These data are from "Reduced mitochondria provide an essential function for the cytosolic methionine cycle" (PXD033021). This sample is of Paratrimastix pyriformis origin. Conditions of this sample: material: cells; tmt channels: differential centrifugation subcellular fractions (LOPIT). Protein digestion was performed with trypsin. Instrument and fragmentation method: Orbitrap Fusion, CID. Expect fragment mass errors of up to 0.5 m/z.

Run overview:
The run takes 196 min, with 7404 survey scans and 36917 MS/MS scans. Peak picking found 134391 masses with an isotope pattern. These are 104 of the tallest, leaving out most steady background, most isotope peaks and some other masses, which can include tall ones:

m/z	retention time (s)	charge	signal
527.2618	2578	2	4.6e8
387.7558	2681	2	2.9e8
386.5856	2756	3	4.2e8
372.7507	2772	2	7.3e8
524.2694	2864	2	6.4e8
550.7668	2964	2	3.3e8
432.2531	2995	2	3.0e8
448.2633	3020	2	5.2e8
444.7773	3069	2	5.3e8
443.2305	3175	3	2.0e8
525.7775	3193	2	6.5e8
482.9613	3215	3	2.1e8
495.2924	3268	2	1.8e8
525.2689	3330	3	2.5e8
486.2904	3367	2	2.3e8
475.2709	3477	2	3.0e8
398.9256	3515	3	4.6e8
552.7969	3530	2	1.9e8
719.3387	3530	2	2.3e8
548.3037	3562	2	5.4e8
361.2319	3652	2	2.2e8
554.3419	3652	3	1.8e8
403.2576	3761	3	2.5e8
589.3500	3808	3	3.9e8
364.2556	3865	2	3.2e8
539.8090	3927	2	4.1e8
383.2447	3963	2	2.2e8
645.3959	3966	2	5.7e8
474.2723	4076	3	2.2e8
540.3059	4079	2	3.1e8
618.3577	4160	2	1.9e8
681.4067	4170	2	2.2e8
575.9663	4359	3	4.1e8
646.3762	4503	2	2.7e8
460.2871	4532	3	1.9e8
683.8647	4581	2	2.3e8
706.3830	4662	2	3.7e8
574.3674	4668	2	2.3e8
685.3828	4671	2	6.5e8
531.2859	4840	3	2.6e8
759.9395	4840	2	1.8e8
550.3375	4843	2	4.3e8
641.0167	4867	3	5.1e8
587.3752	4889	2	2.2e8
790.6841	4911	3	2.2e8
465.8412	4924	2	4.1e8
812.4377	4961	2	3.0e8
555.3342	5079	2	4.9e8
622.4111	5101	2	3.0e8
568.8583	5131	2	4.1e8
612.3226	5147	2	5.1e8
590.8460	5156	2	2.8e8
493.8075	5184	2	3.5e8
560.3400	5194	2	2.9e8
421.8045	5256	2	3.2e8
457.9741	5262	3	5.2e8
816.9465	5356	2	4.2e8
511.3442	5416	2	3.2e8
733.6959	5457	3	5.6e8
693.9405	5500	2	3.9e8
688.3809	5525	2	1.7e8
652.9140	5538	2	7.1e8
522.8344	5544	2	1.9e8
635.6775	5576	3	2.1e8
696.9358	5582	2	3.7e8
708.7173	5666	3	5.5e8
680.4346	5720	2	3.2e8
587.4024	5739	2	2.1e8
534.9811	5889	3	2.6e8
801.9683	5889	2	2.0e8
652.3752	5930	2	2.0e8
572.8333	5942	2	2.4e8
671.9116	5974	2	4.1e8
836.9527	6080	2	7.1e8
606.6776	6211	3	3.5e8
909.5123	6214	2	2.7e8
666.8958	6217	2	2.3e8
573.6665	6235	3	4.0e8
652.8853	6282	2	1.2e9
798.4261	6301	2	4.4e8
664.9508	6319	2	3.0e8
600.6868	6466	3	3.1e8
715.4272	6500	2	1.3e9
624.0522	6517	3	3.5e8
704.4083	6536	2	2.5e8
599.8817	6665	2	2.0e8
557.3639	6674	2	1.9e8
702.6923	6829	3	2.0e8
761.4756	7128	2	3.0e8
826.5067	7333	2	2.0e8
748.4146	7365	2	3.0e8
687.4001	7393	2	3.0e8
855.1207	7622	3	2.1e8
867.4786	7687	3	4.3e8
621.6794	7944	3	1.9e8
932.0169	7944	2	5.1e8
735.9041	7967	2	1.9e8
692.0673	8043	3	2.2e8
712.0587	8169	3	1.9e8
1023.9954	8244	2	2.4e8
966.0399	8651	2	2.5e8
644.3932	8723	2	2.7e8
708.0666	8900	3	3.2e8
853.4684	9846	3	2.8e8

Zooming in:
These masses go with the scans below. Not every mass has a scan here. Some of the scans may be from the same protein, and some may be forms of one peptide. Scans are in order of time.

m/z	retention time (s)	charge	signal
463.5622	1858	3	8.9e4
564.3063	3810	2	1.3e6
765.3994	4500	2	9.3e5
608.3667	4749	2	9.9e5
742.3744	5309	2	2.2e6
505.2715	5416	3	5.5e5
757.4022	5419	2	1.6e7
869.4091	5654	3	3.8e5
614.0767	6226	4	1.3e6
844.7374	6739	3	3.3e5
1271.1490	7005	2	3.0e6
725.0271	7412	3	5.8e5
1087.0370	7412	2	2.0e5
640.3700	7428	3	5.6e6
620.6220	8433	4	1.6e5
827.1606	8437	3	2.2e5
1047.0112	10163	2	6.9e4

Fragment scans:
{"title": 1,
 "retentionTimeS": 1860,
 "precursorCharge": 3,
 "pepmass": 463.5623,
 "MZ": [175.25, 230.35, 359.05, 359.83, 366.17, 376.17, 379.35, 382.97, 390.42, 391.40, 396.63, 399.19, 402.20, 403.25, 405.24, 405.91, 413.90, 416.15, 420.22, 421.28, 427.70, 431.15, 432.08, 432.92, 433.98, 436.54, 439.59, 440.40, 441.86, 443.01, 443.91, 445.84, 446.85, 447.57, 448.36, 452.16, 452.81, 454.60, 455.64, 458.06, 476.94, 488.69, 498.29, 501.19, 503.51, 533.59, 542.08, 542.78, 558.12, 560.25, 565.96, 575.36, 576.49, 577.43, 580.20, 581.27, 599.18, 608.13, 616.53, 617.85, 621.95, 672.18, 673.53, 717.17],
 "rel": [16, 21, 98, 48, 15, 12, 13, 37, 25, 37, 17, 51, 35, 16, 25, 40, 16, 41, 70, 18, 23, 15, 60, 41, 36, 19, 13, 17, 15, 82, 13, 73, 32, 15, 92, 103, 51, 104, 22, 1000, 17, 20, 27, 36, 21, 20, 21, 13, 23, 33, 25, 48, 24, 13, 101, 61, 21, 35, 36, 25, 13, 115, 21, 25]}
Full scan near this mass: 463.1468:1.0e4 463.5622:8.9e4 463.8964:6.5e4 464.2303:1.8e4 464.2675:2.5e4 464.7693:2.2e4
Proposed sequence: [+229.1629]-TAVGNHC[+57.0215]NMR 85%
Identified fragments: 420.22 = y3, 580.20 = y4, 717.17 = y5, 359.05 = y5²⁺, 416.15 = y6²⁺, 501.19 = b3, 672.18 = b5, 421.28 = y3 isotope

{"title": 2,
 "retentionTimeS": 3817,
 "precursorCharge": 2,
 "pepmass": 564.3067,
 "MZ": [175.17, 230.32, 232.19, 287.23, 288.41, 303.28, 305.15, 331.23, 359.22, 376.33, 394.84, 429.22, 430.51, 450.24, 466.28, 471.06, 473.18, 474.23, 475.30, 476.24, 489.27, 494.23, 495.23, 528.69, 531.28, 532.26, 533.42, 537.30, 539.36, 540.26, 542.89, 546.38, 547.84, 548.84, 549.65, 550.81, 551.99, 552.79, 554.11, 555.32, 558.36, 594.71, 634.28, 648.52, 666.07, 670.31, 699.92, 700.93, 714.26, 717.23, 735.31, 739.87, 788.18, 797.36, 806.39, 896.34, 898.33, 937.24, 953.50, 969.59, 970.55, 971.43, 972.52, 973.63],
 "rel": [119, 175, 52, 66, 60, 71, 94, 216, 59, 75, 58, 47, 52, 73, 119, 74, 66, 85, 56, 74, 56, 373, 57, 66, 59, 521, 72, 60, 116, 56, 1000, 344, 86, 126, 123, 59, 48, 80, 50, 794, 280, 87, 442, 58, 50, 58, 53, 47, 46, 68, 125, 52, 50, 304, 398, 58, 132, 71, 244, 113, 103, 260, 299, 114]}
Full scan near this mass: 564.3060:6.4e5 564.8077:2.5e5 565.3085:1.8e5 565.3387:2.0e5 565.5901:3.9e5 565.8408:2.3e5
Proposed sequence: [+229.1629]-TYPGSAFR 98%
Identified fragments: 175.17 = y1, 537.30 = y5, 634.28 = y6, 797.36 = y7, 331.23 = b1, 494.23 = b2, 735.31 = b5, 806.39 = b6, 953.50 = b7, 305.15 = y2-NH3, 476.24 = b2-H2O, 303.28 = a1, 466.28 = a2, 555.32 = p-H2O²⁺, 495.23 = b2 isotope

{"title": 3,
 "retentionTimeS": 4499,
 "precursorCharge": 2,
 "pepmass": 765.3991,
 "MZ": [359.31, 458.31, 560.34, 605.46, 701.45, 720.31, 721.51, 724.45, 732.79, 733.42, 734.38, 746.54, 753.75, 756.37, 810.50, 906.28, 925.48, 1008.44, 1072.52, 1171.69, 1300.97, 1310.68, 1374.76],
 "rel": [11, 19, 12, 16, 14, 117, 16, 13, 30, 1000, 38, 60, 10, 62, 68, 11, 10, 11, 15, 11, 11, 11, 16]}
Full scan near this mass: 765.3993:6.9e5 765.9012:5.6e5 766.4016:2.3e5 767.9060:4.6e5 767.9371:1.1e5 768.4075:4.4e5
Proposed sequence: [+229.1629]-EVFDGEM[+15.9949]TK[+229.1629] 99%
Identified fragments: 810.50 = y5, 720.31 = b4, 756.37 = p-H2O²⁺, 721.51 = b4 isotope

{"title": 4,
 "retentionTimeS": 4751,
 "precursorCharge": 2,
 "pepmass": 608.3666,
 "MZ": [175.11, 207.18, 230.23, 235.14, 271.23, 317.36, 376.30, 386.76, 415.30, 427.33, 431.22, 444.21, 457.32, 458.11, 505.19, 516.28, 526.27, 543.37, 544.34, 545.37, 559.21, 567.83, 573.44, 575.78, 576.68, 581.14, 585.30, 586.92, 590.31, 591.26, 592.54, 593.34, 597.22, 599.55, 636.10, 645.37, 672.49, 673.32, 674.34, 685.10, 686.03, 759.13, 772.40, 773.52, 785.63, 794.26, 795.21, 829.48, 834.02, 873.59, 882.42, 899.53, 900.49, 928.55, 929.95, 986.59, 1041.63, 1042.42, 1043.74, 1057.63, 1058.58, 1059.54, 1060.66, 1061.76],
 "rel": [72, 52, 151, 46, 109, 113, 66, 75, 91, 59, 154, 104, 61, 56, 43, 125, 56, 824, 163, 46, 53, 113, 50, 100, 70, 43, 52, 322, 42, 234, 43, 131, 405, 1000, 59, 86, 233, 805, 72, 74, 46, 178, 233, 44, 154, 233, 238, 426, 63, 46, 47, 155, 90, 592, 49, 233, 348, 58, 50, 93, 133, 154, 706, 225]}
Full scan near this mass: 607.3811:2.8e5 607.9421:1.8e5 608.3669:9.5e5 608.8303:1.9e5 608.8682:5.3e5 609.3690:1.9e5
Proposed sequence: [+229.1629]-SNIEVGVIR 99%
Identified fragments: 175.11 = y1, 444.21 = y4, 543.37 = y5, 672.49 = y6, 785.63 = y7, 899.53 = y8, 317.36 = b1, 431.22 = b2, 544.34 = b3, 673.32 = b4, 772.40 = b5, 829.48 = b6, 928.55 = b7, 1041.63 = b8, 271.23 = y2-NH3, 427.33 = y4-NH3, 882.42 = y8-NH3, 516.28 = a3, 645.37 = a4, 599.55 = p-H2O²⁺, 545.37 = b3 isotope, 674.34 = b4 isotope, 773.52 = b5 isotope, 900.49 = y8 isotope

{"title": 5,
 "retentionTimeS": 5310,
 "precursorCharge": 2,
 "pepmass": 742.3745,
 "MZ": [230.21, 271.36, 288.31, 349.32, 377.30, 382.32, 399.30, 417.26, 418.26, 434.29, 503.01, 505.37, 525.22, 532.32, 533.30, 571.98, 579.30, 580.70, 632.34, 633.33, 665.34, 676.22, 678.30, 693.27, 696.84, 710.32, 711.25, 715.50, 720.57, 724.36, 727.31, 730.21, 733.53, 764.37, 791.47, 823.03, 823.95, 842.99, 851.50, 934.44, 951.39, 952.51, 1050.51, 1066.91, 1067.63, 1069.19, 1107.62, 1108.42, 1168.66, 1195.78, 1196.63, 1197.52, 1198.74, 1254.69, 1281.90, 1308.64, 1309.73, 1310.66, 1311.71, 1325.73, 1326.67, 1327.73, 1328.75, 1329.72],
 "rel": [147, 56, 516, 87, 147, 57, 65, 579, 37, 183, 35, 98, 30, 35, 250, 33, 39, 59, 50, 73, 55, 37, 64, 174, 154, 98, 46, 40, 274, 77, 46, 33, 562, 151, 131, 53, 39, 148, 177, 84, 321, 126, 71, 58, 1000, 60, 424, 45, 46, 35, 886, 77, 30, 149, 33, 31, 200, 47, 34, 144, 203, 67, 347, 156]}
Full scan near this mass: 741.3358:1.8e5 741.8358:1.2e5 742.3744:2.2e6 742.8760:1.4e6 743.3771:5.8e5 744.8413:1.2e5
Proposed sequence: [+229.1629]-FGVC[+57.0215]ASTDELR 99%
Identified fragments: 288.31 = y2, 417.26 = y3, 532.32 = y4, 633.33 = y5, 720.57 = y6, 791.47 = y7, 951.39 = y8, 1050.51 = y9, 1107.62 = y10, 377.30 = b1, 434.29 = b2, 533.30 = b3, 693.27 = b4, 764.37 = b5, 851.50 = b6, 1067.63 = b8, 1196.63 = b9, 1309.73 = b10, 399.30 = y3-H2O, 349.32 = a1, 505.37 = a3, 665.34 = a4, 1168.66 = a9, 934.44 = y8-NH3 or b7-H2O, 733.53 = p-H2O²⁺, 418.26 = y3 isotope, 1197.52 = b9 isotope, 1310.66 = b10 isotope

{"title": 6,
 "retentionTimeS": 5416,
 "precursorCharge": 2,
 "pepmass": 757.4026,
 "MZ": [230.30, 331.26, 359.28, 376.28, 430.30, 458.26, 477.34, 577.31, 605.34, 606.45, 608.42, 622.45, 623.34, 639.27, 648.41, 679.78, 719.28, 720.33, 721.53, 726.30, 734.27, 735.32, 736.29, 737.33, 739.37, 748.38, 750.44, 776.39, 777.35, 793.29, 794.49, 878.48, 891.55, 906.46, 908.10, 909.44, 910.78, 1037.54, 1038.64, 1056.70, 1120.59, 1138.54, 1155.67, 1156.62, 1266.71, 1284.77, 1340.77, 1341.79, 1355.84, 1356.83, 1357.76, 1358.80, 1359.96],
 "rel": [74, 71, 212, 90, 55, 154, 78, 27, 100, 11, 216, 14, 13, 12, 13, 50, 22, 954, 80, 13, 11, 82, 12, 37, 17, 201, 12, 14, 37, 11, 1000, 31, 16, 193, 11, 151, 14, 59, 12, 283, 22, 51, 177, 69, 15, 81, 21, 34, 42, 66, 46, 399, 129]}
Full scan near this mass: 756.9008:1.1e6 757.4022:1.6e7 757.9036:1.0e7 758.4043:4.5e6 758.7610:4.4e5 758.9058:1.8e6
Proposed sequence: [+229.1629]-EVFDGEMTK[+229.1629] 99%
Identified fragments: 376.28 = y1, 477.34 = y2, 608.42 = y3, 737.33 = y4, 794.49 = y5, 909.44 = y6, 1056.70 = y7, 1155.67 = y8, 359.28 = b1, 458.26 = b2, 605.34 = b3, 720.33 = b4, 906.46 = b6, 1037.54 = b7, 719.28 = y4-H2O, 776.39 = y5-H2O, 1120.59 = b8-H2O, 331.26 = a1, 430.30 = a2, 577.31 = a3, 878.48 = a6, 748.38 = p-H2O²⁺, 606.45 = b3 isotope, 721.53 = b4 isotope, 1156.62 = y8 isotope

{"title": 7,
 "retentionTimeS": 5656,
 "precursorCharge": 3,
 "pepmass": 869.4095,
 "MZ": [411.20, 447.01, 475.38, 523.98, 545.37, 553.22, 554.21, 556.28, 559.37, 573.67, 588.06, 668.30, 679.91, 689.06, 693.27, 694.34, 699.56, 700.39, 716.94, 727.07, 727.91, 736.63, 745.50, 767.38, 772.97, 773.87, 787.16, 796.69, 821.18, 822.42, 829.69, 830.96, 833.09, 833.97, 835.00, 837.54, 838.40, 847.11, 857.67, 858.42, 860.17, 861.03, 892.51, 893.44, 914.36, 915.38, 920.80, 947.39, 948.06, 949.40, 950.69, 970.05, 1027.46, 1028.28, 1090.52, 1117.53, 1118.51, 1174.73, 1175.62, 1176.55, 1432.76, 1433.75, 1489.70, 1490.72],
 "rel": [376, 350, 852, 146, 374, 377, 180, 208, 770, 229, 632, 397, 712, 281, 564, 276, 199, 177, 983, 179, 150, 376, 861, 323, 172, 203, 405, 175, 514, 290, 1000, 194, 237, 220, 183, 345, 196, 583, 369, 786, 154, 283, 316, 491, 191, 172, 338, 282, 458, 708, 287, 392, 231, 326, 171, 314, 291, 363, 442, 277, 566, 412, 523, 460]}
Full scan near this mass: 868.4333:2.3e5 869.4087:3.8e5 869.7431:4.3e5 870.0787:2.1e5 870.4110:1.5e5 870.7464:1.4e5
Proposed sequence: [+229.1629]-YYHQAGPAGPC[+57.0215]GGFFVDNTYR 99%
Identified fragments: 553.22 = y4, 668.30 = y5, 767.38 = y6, 914.36 = y7, 1175.62 = y10, 1432.76 = y12, 716.94 = y12²⁺, 1489.70 = y13, 745.50 = y13²⁺, 829.69 = y15²⁺, 857.67 = y16²⁺, 893.44 = y17²⁺, 556.28 = b2, 693.27 = b3, 411.20 = b4²⁺, 892.51 = b5, 447.01 = b5²⁺, 949.40 = b6, 475.38 = b6²⁺, 523.98 = b7²⁺, 1117.53 = b8, 559.37 = b8²⁺, 1174.73 = b9, 847.11 = b14²⁺, 920.80 = b15²⁺, 970.05 = b16²⁺, 1027.46 = b17²⁺, 588.06 = b9²⁺ or y10²⁺, 554.21 = y4 isotope, 694.34 = b3 isotope, 1176.55 = y10 isotope, 1433.75 = y12 isotope, 1490.72 = y13 isotope

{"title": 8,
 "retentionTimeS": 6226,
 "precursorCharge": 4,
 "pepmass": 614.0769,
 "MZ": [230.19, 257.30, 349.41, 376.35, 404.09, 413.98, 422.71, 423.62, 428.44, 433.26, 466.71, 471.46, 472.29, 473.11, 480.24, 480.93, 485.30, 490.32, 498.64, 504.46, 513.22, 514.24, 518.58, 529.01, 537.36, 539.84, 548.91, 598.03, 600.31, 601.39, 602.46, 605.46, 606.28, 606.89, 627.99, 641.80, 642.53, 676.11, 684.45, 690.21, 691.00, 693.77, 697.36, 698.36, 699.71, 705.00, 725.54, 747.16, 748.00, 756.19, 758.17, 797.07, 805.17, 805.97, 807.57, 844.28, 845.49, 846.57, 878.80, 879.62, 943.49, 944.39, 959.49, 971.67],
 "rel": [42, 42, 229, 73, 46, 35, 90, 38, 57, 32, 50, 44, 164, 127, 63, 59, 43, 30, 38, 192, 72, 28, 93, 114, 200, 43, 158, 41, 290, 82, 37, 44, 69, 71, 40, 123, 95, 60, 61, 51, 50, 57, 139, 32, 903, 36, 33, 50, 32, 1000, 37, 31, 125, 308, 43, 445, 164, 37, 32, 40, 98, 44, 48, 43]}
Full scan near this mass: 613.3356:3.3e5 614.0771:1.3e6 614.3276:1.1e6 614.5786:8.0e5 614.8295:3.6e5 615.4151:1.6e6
Proposed sequence: [+229.1629]-LAADPFVLDADHPAYDHK[+229.1629] 99%
Identified fragments: 376.35 = y1, 513.22 = y2, 959.49 = y6, 548.91 = y7²⁺, 641.80 = y9²⁺, 699.71 = y10²⁺, 756.19 = y11²⁺, 504.46 = y11³⁺, 805.17 = y12²⁺, 537.36 = y12³⁺, 485.30 = b3, 600.31 = b4, 697.36 = b5, 349.41 = b5²⁺, 943.49 = b7, 472.29 = b7²⁺, 529.01 = b8²⁺, 514.24 = y2 isotope, 601.39 = b4 isotope, 698.36 = b5 isotope, 944.39 = b7 isotope

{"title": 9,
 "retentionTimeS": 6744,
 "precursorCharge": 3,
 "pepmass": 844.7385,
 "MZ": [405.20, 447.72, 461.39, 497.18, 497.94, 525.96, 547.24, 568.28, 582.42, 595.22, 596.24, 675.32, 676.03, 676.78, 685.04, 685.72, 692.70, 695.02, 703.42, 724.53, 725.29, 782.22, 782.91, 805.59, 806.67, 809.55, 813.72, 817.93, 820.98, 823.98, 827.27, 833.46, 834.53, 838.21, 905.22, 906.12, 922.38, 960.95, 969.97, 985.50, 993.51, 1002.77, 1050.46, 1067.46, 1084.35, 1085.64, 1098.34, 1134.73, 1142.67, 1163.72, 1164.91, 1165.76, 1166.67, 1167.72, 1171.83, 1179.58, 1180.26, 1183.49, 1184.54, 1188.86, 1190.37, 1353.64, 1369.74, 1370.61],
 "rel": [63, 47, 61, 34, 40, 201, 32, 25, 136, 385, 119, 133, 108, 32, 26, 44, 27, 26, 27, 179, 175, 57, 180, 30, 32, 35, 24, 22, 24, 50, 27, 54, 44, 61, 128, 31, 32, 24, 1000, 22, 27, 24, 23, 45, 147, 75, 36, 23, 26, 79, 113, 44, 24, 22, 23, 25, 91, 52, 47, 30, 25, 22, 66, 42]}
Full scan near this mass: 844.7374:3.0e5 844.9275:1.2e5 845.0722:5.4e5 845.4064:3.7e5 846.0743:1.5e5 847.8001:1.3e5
Proposed sequence: [+229.1629]-HAAENGLAGIWVDMNEPC[+57.0215]YR 99%
Identified fragments: 595.22 = y4, 838.21 = y6, 1084.35 = y8, 1183.49 = y9, 1369.74 = y10, 809.55 = b6, 922.38 = b7, 993.51 = b8, 1050.46 = b9, 525.96 = b9²⁺, 1163.72 = b10, 582.42 = b10²⁺, 675.32 = b11²⁺, 782.91 = b13²⁺, 905.22 = b15²⁺, 969.97 = b16²⁺, 1179.58 = b19²⁺, 724.53 = y5 or a5, 596.24 = y4 isotope, 1184.54 = y9 isotope, 1370.61 = y10 isotope

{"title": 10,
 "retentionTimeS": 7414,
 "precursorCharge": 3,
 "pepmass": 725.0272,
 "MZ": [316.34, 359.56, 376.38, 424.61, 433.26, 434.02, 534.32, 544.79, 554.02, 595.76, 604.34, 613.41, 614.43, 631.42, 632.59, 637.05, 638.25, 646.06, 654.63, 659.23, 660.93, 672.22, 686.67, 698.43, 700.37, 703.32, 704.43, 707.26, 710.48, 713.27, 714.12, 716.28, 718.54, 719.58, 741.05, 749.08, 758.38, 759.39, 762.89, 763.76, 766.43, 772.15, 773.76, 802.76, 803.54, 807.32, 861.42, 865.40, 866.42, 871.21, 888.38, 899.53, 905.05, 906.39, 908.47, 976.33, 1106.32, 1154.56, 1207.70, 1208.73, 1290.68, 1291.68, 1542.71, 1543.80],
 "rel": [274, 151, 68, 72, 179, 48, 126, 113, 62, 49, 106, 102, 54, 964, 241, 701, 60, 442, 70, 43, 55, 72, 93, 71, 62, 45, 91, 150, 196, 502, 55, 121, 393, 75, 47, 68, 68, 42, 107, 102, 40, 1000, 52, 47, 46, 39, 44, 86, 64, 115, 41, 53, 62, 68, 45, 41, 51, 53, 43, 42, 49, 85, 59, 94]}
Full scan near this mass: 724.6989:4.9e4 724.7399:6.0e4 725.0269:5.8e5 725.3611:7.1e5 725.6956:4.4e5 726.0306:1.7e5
Proposed sequence: [+42.0106]-AEHEYSFSLTTFSPTGK[+229.1629] 99%
Identified fragments: 376.38 = y1, 433.26 = y2, 534.32 = y3, 631.42 = y4, 316.34 = y4²⁺, 718.54 = y5, 359.56 = y5²⁺, 865.40 = y6, 672.22 = b5, 906.39 = b7, 1106.32 = b9, 604.34 = b10²⁺, 1542.71 = b13, 772.15 = b13²⁺, 871.21 = b15²⁺, 899.53 = b16²⁺, 613.41 = y4-H2O, 700.37 = y5-H2O, 544.79 = b9-H2O²⁺, 646.06 = b11-H2O²⁺, 762.89 = b13-H2O²⁺, 632.59 = y4 isotope, 719.58 = y5 isotope

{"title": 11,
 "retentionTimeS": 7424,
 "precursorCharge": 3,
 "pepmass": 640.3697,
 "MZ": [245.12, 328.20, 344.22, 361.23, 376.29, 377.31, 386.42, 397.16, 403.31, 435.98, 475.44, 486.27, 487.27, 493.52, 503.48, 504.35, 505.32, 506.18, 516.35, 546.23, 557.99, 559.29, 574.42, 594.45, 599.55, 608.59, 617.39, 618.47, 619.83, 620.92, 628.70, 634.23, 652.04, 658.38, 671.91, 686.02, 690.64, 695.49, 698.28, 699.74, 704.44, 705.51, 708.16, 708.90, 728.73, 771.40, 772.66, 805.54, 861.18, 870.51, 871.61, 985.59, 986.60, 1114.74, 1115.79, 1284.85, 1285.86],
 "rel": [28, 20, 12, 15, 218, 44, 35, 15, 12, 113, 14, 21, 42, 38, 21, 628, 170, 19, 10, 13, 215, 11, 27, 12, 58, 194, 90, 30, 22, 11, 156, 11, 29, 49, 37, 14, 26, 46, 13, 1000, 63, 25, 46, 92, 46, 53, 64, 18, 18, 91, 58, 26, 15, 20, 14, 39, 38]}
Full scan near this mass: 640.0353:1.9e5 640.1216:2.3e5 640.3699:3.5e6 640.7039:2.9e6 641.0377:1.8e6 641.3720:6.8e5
Proposed sequence: [+229.1629]-MPSILVDETSIQK[+229.1629] 99%
Identified fragments: 376.29 = y1, 504.35 = y2, 617.39 = y3, 704.44 = y4, 805.54 = y5, 361.23 = b1, 658.38 = b4, 870.51 = b6, 435.98 = b6²⁺, 985.59 = b7, 493.52 = b7²⁺, 1114.74 = b8, 557.99 = b8²⁺, 608.59 = b9²⁺, 652.04 = b10²⁺, 486.27 = y2-H2O, 487.27 = y2-NH3, 699.74 = b11-H2O²⁺, 377.31 = y1 isotope, 505.32 = y2 isotope, 618.47 = y3 isotope, 705.51 = y4 isotope, 871.61 = b6 isotope, 986.60 = b7 isotope, 1115.79 = b8 isotope

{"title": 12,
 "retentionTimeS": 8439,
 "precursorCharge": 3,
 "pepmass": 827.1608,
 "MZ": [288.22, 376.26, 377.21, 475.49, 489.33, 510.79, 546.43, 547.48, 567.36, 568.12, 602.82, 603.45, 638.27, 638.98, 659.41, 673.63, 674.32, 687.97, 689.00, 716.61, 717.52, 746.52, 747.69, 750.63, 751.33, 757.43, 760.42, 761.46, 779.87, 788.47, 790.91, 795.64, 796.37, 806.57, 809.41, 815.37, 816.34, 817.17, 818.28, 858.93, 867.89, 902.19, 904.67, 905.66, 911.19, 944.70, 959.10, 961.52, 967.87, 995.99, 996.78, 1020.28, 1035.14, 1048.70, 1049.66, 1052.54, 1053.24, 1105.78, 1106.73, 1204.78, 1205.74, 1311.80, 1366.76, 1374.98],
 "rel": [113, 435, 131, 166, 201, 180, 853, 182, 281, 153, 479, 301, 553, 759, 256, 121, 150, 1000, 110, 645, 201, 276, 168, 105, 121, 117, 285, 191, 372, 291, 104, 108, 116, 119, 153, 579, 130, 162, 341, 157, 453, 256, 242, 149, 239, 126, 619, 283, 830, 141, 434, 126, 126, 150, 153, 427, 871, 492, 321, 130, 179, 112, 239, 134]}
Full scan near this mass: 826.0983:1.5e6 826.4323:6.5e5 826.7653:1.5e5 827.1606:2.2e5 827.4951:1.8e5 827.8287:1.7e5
Proposed sequence: [+229.1629]-LVQIEHALAAVGSGGTSLGIK[+229.1629] 99%
Identified fragments: 376.26 = y1, 489.33 = y2, 546.43 = y3, 659.41 = y4, 746.52 = y5, 904.67 = y7, 961.52 = y8, 1048.70 = y9, 1105.78 = y10, 475.49 = b6²⁺, 510.79 = b7²⁺, 567.36 = b8²⁺, 687.97 = b11²⁺, 716.61 = b12²⁺, 760.42 = b13²⁺, 788.47 = b14²⁺, 817.17 = b15²⁺, 867.89 = b16²⁺, 911.19 = b17²⁺, 967.87 = b18²⁺, 995.99 = b19²⁺, 1052.54 = b20²⁺, 902.19 = b17-H2O²⁺, 602.82 = y11²⁺ or b9²⁺, 638.27 = y12²⁺ or b10²⁺, 1204.78 = b9 or y11, 377.21 = y1 isotope, 547.48 = y3 isotope, 747.69 = y5 isotope, 905.66 = y7 isotope, 1106.73 = y10 isotope

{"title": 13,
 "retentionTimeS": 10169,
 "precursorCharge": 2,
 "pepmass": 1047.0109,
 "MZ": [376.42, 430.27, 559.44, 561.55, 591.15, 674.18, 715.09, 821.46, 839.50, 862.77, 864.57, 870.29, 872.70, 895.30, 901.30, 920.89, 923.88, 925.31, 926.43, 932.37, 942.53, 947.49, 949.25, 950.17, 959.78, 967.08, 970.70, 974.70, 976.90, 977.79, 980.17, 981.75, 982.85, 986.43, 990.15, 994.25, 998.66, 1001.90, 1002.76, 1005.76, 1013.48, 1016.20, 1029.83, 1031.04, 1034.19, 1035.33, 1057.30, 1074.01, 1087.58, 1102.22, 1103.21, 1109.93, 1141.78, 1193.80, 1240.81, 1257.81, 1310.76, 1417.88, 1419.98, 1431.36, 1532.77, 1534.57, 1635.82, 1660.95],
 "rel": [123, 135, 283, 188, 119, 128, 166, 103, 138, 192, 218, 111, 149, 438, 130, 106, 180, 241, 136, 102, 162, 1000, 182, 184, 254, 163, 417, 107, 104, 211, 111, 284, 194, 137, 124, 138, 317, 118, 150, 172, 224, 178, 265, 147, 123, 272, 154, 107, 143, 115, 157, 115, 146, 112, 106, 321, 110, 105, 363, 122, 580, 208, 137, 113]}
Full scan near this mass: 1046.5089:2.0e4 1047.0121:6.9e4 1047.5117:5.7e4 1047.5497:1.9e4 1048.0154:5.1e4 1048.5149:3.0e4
Proposed sequence: [+229.1629]-N[+0.9840]LTPDEIQDYLQEGDI 98%
Identified fragments: 674.18 = y6, 1193.80 = y10, 1534.57 = y13, 1635.82 = y14, 559.44 = b3, 1013.48 = b7, 1141.78 = b8, 1419.98 = b10, 1532.77 = b11, 1660.95 = b12, 430.27 = a2

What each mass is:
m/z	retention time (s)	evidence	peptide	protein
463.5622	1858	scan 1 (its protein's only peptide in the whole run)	[+229.1629]-TAVGNHC[+57.0215]NMR	D-glutamate cyclase (A0ABQ8U7G2) (rests on one peptide)
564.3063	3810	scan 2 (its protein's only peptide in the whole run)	[+229.1629]-TYPGSAFR	Uncharacterized protein (A0ABQ8UUQ2) (rests on one peptide)
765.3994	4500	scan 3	[+229.1629]-EVFDGEM[+15.9949]TK[+229.1629]	Proteasome subunit alpha type (A0ABQ8UUW4)
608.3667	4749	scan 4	[+229.1629]-SNIEVGVIR	Proteasome subunit alpha type (A0ABQ8UUW4)
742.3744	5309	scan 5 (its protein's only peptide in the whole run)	[+229.1629]-FGVC[+57.0215]ASTDELR	COMM domain-containing protein (A0ABQ8UVB6) (rests on one peptide)
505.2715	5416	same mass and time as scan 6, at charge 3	[+229.1629]-EVFDGEMTK[+229.1629]	Proteasome subunit alpha type (A0ABQ8UUW4)
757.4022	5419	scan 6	[+229.1629]-EVFDGEMTK[+229.1629]	Proteasome subunit alpha type (A0ABQ8UUW4)
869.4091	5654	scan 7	[+229.1629]-YYHQAGPAGPC[+57.0215]GGFFVDNTYR	Alpha-glucosidase 2 (A0ABQ8UNW1)
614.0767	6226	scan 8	[+229.1629]-LAADPFVLDADHPAYDHK[+229.1629]	Alpha-glucosidase 2 (A0ABQ8UNW1)
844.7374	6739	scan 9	[+229.1629]-HAAENGLAGIWVDMNEPC[+57.0215]YR	Alpha-glucosidase 2 (A0ABQ8UNW1)
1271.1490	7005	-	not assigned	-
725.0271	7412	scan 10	[+42.0106]-AEHEYSFSLTTFSPTGK[+229.1629]	Proteasome subunit alpha type (A0ABQ8UUW4)
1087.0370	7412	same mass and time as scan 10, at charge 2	[+42.0106]-AEHEYSFSLTTFSPTGK[+229.1629]	Proteasome subunit alpha type (A0ABQ8UUW4)
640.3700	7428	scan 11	[+229.1629]-MPSILVDETSIQK[+229.1629]	Proteasome subunit alpha type (A0ABQ8UUW4)
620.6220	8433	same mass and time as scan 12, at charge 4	[+229.1629]-LVQIEHALAAVGSGGTSLGIK[+229.1629]	Proteasome subunit alpha type (A0ABQ8UUW4)
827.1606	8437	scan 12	[+229.1629]-LVQIEHALAAVGSGGTSLGIK[+229.1629]	Proteasome subunit alpha type (A0ABQ8UUW4)
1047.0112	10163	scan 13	[+229.1629]-N[+0.9840]LTPDEIQDYLQEGDI	Proteasome subunit alpha type (A0ABQ8UUW4)

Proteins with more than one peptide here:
- Scans 3, 4, 6, 10, 11, 12 and 13: 6 peptides of Proteasome subunit alpha type (PAPYR_948, A0ABQ8UUW4). These scans cover residues 2-39, 52-64, 198-215 and 222-237 of its 237 residues.
- Scans 7, 8 and 9: 3 peptides of Alpha-glucosidase 2 (PAPYR_2703, A0ABQ8UNW1). These scans cover residues 178-195, 209-229 and 444-463 of its 905 residues.